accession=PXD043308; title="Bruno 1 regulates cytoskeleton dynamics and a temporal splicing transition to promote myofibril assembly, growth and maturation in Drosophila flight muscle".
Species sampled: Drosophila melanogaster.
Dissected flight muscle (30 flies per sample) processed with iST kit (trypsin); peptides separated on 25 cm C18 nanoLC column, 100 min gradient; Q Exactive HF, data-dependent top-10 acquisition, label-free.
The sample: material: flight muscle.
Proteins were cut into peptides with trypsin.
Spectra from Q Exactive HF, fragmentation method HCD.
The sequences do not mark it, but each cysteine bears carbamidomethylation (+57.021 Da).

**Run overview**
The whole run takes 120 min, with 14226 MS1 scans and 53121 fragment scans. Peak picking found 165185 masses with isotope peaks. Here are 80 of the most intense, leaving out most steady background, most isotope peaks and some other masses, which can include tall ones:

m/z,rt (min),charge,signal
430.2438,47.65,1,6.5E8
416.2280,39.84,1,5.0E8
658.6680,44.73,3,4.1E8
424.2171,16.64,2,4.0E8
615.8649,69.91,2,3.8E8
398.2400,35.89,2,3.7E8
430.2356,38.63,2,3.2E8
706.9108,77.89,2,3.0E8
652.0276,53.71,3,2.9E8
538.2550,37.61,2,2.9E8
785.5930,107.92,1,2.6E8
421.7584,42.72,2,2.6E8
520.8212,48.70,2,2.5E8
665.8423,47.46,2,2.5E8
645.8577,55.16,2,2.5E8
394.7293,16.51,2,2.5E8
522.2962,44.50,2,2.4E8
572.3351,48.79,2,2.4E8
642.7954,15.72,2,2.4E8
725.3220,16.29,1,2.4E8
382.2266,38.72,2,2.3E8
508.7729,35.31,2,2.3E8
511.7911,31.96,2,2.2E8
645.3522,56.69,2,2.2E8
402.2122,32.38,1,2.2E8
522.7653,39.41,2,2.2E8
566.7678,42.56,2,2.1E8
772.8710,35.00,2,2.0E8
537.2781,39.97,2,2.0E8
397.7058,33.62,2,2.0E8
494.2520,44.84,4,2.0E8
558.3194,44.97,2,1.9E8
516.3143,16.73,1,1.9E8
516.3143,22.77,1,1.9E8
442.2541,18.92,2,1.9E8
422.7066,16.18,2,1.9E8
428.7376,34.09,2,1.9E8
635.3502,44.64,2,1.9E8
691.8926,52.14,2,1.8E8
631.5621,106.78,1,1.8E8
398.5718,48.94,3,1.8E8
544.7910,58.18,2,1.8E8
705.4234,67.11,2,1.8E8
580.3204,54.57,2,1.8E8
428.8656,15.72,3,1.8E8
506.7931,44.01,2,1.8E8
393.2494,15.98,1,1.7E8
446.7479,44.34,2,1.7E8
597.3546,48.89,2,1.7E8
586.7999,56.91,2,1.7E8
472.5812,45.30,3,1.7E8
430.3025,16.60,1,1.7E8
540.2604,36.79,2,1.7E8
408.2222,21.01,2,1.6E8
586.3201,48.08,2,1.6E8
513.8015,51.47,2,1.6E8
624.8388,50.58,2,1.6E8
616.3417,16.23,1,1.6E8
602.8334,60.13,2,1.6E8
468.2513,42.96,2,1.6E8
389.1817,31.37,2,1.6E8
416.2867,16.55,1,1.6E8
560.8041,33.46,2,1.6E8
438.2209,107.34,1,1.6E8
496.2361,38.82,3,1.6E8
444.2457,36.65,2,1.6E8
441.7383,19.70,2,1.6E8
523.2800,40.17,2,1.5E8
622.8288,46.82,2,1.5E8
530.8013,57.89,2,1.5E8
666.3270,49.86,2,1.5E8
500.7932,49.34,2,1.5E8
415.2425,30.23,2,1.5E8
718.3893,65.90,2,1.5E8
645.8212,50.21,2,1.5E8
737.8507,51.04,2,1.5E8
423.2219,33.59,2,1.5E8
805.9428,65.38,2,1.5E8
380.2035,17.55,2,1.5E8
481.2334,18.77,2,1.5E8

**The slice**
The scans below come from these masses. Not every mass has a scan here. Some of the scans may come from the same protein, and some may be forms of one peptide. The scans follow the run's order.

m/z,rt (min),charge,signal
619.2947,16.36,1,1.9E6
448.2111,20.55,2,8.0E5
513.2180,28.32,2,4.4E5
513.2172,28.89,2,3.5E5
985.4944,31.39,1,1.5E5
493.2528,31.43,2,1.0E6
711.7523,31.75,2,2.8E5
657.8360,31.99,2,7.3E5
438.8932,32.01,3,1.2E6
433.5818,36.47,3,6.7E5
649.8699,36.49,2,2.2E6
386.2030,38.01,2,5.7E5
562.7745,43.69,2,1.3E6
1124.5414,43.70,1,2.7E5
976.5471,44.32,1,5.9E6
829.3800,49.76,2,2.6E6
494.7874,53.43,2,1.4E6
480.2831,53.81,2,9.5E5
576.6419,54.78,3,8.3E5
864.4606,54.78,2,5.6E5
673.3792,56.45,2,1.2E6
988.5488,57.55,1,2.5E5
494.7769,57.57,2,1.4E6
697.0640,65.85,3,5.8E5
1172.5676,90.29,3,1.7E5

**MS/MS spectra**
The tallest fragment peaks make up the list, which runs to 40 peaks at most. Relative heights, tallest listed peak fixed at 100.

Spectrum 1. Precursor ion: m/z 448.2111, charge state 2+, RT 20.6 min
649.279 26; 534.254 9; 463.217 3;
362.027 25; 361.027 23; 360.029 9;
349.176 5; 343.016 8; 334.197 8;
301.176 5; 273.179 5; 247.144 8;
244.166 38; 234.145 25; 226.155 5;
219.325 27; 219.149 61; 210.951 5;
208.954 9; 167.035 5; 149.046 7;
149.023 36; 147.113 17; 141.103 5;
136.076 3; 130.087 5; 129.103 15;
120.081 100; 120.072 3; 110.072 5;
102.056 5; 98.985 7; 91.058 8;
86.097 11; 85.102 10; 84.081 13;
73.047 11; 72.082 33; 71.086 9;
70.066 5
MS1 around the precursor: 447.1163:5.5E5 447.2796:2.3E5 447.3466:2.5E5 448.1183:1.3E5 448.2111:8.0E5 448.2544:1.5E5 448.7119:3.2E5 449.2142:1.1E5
Fragment annotation: y1 147.113; y2 234.145; y3 349.176; y4 463.217; y5 534.254; y6 649.279; b2 247.144; y1-H2O 129.103; y1-NH3 130.087; a2 219.149; imm. V 72.082; imm. K-NH3 84.081; imm. F 120.081
Putative peptide: FVDANDSK [0.99]

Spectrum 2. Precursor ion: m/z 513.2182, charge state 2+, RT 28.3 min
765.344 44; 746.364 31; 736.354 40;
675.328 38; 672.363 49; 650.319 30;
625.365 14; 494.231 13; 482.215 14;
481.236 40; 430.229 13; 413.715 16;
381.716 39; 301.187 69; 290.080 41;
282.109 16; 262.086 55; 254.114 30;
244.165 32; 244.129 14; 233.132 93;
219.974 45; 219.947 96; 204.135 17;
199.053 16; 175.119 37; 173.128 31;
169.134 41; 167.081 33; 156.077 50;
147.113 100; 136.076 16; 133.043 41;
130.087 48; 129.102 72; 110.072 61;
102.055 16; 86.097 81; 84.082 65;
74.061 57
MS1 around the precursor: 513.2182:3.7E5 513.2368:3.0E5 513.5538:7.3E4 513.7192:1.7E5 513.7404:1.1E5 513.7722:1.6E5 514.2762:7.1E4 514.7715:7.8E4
Fragment annotation: y1 147.113; y4 494.231; y6 736.354; b2 290.080; y1-H2O 129.102; y1-NH3 130.087; y4-CH4SO 430.229; a1 133.043; a2 262.086; imm. K-NH3 84.082; imm. L/I 86.097; imm. E 102.055
Putative peptide: CELEM[Oxidation]AEK [0.90]

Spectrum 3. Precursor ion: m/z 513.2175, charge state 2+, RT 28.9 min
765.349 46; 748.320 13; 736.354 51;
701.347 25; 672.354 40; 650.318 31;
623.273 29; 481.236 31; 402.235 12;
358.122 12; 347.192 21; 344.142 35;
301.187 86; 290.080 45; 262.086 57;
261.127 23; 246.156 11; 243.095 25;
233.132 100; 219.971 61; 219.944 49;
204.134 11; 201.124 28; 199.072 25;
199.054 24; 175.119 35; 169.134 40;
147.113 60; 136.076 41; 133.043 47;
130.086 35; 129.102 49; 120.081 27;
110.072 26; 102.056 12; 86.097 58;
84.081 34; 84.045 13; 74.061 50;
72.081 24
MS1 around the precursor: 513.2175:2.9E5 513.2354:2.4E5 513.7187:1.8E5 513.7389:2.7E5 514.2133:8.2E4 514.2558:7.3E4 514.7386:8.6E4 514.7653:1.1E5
The same precursor as scan 2. Shared peaks include that scan's b2, y1 and y6.
Fragment annotation: y1 147.113; y3 347.192; y5 623.273; y6 736.354; b2 290.080; y1-H2O 129.102; y1-NH3 130.086; y6-CH4SO 672.354; a1 133.043; a2 262.086; imm. E-H2O 84.045; imm. K-NH3 84.081; imm. L/I 86.097; imm. E 102.056
Putative peptide: CELEM[Oxidation]AEK [0.99]
Likely co-fragmented peptide: M[Oxidation]LDTM[Oxidation]TPGK/2 at m/z 513.24, with y2 204.134; b2 261.127; y3 301.187; y4 402.235; y6 650.318; y7 765.349

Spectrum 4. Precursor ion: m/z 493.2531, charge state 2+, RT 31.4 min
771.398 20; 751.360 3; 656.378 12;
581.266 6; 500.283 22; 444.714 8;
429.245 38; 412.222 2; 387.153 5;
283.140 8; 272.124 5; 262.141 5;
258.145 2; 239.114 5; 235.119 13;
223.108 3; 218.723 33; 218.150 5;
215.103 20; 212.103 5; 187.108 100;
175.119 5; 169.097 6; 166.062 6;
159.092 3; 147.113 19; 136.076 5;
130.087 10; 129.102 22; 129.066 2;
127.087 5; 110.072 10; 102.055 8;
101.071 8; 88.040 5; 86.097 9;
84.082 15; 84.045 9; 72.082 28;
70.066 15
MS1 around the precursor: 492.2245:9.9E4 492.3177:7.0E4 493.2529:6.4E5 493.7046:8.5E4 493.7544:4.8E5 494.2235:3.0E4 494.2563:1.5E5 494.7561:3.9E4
Fragment annotation: y1 147.113; y2 218.150; y4 429.245; y5 500.283; y7 656.378; y8 771.398; b2 215.103; b4 387.153; y1-H2O 129.102; y1-NH3 130.087; y4-NH3 412.222; a1 88.040; a2 187.108; internal AP 169.097; internal PN 212.103; internal VDG 272.124; internal APN 283.140; imm. P 70.066; imm. V 72.082; imm. K-NH3 84.082
Putative peptide: DVDGVAPNAK [0.99]

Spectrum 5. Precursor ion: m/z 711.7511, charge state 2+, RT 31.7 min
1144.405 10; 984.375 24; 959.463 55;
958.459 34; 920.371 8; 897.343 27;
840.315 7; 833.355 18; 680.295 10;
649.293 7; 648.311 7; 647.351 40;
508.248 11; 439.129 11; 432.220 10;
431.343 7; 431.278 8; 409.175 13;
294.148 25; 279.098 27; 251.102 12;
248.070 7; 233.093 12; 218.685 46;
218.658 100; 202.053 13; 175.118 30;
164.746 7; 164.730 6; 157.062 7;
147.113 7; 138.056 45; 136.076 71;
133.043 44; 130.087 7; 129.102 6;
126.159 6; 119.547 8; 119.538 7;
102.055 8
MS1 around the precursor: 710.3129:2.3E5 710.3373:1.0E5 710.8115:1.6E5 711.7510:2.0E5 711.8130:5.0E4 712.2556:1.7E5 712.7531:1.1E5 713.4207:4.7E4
Fragment annotation: y1 147.113; y2 294.148; y3 409.175; y4 508.248; y6 680.295; y7 840.315; y8 897.343; y9 984.375; y10 1144.405; b2 279.098; b3 439.129; y1-H2O 129.102; y1-NH3 130.087; y9-CH4SO 920.371; a2 251.102; imm. C(cam) 133.043; imm. Y 136.076
Putative peptide: YDCSGCGDVDM[Oxidation]K [0.99]

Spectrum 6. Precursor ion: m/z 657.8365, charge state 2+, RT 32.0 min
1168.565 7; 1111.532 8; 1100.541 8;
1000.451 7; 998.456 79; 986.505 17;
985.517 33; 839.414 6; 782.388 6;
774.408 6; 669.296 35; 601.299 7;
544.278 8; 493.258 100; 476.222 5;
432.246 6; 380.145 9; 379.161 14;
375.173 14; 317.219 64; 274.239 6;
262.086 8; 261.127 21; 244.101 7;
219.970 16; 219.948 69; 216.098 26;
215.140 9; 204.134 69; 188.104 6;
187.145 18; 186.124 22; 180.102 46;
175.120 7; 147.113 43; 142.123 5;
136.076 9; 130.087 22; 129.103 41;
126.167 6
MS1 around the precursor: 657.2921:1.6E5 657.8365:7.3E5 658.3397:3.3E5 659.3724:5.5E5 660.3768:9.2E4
Fragment annotation: y1 147.113; y2 204.134; y3 317.219; y4 432.246; y7 774.408; y9 985.517; y9++ 493.258; y10 1100.541; y11++ 601.299; b2 215.140; b9 998.456; b10 1111.532; b11 1168.565; y1-H2O 129.103; y1-NH3 130.087; y2-H2O 186.124; a2 187.145; internal PNRGED 669.296
Putative peptide: ITDPNRGEDIGK [0.99]

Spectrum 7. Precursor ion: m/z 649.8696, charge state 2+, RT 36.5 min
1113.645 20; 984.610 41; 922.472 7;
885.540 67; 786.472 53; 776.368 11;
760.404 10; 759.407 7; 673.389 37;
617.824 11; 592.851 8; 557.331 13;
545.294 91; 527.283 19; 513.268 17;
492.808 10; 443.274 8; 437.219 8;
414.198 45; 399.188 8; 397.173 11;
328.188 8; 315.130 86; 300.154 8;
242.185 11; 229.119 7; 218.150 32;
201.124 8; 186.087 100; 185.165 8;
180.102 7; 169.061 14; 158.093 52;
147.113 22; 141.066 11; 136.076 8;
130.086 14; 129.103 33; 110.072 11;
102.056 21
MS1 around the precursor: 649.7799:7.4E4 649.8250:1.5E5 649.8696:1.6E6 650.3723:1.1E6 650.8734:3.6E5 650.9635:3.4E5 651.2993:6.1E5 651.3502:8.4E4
Fragment annotation: y1 147.113; y2 218.150; y5 545.294; y6 673.389; y7 786.472; y8 885.540; y8++ 443.274; y9 984.610; y9++ 492.808; y10 1113.645; y10++ 557.331; y11++ 592.851; b2 186.087; b3 315.130; b4 414.198; b5 513.268; y1-H2O 129.103; y1-NH3 130.086; y2-NH3 201.124; y5-H2O 527.283; b2-NH3 169.061; b4-NH3 397.173; a2 158.093; internal EV 229.119; internal LK 242.185; internal AEV 300.154; internal EVV 328.188; internal PTEA 399.188; imm. E 102.056
Putative peptide: NAEVVLKPTEAK [0.99]

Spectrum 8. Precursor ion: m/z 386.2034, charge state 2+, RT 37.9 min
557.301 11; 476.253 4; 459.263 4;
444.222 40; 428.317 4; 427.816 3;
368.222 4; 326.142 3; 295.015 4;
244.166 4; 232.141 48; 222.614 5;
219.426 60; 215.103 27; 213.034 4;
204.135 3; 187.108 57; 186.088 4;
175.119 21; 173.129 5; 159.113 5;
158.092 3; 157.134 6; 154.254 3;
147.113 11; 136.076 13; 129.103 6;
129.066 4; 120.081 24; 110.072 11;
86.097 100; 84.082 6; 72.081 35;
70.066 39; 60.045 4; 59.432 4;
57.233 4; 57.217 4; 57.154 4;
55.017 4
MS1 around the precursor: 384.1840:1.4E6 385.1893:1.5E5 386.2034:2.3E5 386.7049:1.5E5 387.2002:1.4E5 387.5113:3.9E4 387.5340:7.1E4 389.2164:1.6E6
Fragment annotation: y1 175.119; y2 232.141; y4 444.222; y4++ 222.614; y5 557.301; b2 215.103; y1-NH3 158.092; a2 187.108; imm. P 70.066; imm. V 72.081; imm. L/I 86.097
Putative peptide: DVIPDGR [0.90]

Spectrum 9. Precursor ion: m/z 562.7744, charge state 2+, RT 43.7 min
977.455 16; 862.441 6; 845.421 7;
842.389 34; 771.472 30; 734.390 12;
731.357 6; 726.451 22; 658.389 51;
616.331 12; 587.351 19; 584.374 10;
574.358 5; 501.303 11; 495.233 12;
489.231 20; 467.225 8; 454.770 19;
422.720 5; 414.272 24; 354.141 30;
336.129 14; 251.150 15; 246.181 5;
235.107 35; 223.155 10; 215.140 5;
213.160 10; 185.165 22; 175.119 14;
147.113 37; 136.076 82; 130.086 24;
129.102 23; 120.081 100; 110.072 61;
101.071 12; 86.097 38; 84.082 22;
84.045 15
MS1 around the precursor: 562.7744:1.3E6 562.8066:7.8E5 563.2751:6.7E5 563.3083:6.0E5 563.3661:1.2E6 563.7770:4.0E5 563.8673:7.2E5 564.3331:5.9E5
Fragment annotation: y1 147.113; y2 246.181; y5 574.358; y6 734.390; y7 862.441; y1-H2O 129.102; y1-NH3 130.086; y7-NH3 845.421; y7-H2O++ 422.720; a2 235.107; imm. Q-NH3 84.045; imm. K-NH3 84.082; imm. L/I 86.097; imm. Q 101.071; imm. F 120.081
Putative peptide: DFQCSQIVK [0.99]
Likely co-fragmented peptide: SEHLAGLIER/2 at m/z 562.81, with y1 175.119; b3 354.141; b4 467.225; y5 587.351; y6 658.389; y7 771.472

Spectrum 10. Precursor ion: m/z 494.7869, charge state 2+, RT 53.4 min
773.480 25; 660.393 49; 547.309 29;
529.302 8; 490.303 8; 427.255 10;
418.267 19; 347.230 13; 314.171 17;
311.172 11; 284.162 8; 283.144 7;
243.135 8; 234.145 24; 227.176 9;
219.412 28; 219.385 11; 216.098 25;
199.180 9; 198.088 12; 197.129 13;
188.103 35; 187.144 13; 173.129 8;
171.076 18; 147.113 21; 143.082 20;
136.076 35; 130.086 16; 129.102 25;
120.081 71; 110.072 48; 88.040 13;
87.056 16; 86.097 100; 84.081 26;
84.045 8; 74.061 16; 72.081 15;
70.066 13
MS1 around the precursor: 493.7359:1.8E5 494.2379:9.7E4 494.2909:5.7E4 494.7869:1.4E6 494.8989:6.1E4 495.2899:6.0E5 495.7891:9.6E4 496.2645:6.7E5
Fragment annotation: y1 147.113; y2 234.145; y3 347.230; y4 418.267; y5 547.309; y6 660.393; y7 773.480; b2 216.098; y1-H2O 129.102; y1-NH3 130.086; y5-H2O 529.302; b2-H2O 198.088; b3-H2O 311.172; a1 87.056; a2 188.103; internal LI-CO 199.180; internal LI 227.176; internal IE 243.135; internal IEA 314.171; internal LIEA 427.255; imm. T 74.061; imm. E-H2O 84.045; imm. K-NH3 84.081; imm. L/I 86.097
Putative peptide: NTLIEALSK [0.99]

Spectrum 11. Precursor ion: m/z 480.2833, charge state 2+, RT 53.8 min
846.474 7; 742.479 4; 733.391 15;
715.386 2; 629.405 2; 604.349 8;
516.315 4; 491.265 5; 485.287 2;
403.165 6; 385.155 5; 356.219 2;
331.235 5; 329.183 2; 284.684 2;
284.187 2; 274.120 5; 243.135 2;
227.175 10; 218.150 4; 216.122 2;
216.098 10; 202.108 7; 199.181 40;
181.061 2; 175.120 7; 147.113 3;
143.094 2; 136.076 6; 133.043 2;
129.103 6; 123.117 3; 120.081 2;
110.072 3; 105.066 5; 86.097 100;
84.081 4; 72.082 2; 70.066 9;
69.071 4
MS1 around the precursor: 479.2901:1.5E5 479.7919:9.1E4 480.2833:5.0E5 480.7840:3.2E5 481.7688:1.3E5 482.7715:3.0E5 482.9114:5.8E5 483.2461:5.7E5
Fragment annotation: y1 147.113; y2 218.150; y3 331.235; y4 491.265; y5 604.349; y6 733.391; y7 846.474; b2 227.175; b3 356.219; y1-H2O 129.103; y6-H2O 715.386; a2 199.181; internal LE 243.135; internal LC 274.120; internal ELC-H2O 385.155; internal ELC 403.165; imm. K-NH3 84.081; imm. L/I 86.097; imm. C(cam) 133.043
Putative peptide: ILELCIAK [0.99]

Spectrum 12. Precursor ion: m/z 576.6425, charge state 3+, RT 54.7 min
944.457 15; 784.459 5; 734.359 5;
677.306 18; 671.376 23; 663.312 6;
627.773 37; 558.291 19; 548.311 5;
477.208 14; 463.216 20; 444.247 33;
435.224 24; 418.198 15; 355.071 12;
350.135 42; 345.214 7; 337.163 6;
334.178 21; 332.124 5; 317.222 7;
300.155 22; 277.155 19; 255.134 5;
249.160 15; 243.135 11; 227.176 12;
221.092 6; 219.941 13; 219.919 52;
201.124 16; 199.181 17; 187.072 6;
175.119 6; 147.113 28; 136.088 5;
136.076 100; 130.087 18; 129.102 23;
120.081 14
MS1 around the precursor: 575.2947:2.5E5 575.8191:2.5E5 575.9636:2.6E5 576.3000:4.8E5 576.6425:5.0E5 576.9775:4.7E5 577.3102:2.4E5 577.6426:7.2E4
Fragment annotation: y1 147.113; y4 444.247; y5 558.291; y6 671.376; y7 784.459; b8 944.457; y1-H2O 129.102; y1-NH3 130.087; internal AQH 337.163; imm. F 120.081; imm. Y 136.076
Putative peptide: VAQHPFTYILNPAEK [0.90]

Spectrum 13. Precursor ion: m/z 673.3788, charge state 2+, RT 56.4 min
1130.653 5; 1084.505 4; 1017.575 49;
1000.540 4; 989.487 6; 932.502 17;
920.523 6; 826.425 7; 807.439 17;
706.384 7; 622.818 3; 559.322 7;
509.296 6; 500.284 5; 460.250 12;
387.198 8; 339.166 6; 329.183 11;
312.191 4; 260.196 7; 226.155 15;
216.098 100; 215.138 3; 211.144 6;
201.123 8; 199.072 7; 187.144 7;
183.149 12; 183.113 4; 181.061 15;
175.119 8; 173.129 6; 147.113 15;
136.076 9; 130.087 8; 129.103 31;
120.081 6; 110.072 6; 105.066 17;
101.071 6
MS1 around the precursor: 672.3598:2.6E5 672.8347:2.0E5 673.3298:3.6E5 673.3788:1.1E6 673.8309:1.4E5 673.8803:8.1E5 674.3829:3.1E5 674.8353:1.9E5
Fragment annotation: y1 147.113; y4 460.250; y5 559.322; y6 706.384; y7 807.439; y8 920.523; y9 1017.575; y9++ 509.296; y10 1130.653; b2 216.098; b3 329.183; b9 1000.540; y1-H2O 129.103; y1-NH3 130.087; y9-H2O++ 500.284; b2-NH3 199.072; internal LP-CO 183.149; internal LT-CO 187.144; internal LP 211.144; internal LT 215.138; internal PLT 312.191; imm. Q 101.071; imm. F 120.081
Putative peptide: SQLPLTFVNAQK [0.99]

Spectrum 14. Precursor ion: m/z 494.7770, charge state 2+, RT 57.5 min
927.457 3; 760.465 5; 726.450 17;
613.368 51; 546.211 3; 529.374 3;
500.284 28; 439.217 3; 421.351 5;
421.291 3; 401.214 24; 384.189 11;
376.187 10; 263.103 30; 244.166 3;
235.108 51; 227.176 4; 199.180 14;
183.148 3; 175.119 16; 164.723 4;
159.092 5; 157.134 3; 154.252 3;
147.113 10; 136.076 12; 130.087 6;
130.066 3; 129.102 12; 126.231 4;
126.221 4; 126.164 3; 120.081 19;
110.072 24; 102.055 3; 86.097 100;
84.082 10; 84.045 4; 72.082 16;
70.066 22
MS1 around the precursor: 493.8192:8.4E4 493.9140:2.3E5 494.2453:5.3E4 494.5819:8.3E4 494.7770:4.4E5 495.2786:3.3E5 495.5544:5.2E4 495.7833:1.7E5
Fragment annotation: y1 175.119; y3 401.214; y4 500.284; y5 613.368; y6 726.450; b2 263.103; b3 376.187; y3-NH3 384.189; a2 235.108; internal IL-CO 199.180; internal IL 227.176; imm. P 70.066; imm. V 72.082; imm. E-H2O 84.045; imm. L/I 86.097; imm. E 102.055; imm. F 120.081
Putative peptide: DFILVPER [0.99]

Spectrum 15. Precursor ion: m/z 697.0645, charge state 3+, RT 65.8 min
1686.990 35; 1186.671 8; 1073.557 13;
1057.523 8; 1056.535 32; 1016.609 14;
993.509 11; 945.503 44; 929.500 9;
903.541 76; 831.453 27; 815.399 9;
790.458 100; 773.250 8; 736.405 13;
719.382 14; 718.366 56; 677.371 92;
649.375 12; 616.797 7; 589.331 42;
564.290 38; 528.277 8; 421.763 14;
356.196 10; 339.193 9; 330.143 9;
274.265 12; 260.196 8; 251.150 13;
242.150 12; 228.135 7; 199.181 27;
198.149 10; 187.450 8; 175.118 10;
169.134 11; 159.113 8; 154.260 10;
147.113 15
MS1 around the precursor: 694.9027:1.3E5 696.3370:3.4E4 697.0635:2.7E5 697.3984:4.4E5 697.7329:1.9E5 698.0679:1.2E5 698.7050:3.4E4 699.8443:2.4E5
Fragment annotation: y1 147.113; y2 260.196; y5 589.331; y6 718.366; y7 831.453; y8 945.503; y9 1073.557; b2 251.150; b5 564.290; b6 677.371; b6++ 339.193; b7 790.458; b8 903.541; b9 1016.609; y9-NH3 1056.535; y9-H2O++ 528.277; a6 649.375; internal NL 228.135; internal LQ 242.150; internal SNQ 330.143
Putative peptide: HLQANLLLIQNIESNQLK [0.99]

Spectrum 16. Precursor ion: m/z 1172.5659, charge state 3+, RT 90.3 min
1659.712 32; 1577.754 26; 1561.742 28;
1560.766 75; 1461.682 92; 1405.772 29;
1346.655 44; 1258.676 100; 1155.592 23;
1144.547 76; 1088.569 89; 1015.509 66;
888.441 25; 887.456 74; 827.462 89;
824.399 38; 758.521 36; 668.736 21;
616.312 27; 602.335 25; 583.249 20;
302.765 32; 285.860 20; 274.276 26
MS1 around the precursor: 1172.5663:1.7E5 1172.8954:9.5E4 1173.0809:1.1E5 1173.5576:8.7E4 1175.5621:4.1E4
Fragment annotation: y5 602.335; y8 887.456; y9 1015.509; y10 1144.547; y12 1346.655; y13 1461.682; y14 1560.766
Putative peptide: TSYDCILFPTADGWLTIVDTTEQGDLDQALR at M+1 [0.60]

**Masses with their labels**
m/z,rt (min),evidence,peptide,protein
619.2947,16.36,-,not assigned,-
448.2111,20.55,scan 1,FVDANDSK,TppII
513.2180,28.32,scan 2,CELEM[Oxidation]AEK,TppII
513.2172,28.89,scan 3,CELEM[Oxidation]AEK,TppII
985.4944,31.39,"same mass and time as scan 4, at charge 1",DVDGVAPNAK,TppII
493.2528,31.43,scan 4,DVDGVAPNAK,TppII
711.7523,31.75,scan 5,YDCSGCGDVDM[Oxidation]K,TppII
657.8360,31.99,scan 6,ITDPNRGEDIGK,TppII
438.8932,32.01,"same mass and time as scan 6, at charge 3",ITDPNRGEDIGK,TppII
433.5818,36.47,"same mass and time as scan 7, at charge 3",NAEVVLKPTEAK,TppII
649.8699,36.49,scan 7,NAEVVLKPTEAK,TppII
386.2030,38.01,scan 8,DVIPDGR,TppII
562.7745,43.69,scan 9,DFQCSQIVK,TppII
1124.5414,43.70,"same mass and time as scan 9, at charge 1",DFQCSQIVK,TppII
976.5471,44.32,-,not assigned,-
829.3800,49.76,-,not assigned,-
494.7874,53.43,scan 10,NTLIEALSK,TppII
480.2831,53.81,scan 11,ILELCIAK,TppII
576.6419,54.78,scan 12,VAQHPFTYILNPAEK,TppII
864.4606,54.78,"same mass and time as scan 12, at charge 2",VAQHPFTYILNPAEK,TppII
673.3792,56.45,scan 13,SQLPLTFVNAQK,TppII
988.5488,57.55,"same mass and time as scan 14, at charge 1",DFILVPER,TppII
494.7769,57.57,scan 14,DFILVPER,TppII
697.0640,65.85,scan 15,HLQANLLLIQNIESNQLK,TppII
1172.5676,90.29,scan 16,TSYDCILFPTADGWLTIVDTTEQGDLDQALR at M+1 (uncertain),"TppII, if the peptide is right"

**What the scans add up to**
- Scans 1, 2, 3, 4, 5, 6, 7, 8, 9, 10, 11, 12, 13, 14 and 15: 14 peptides of Tripeptidyl-peptidase 2 (TppII, Q9V6K1). These scans cover residues 156-167, 375-384, 773-780, 790-801, 843-850, 906-917, 926-932, 1100-1114, 1199-1215, 1227-1256, 1325-1333 and 1365-1372 of its 1441 residues. Scan 16 may belong here too.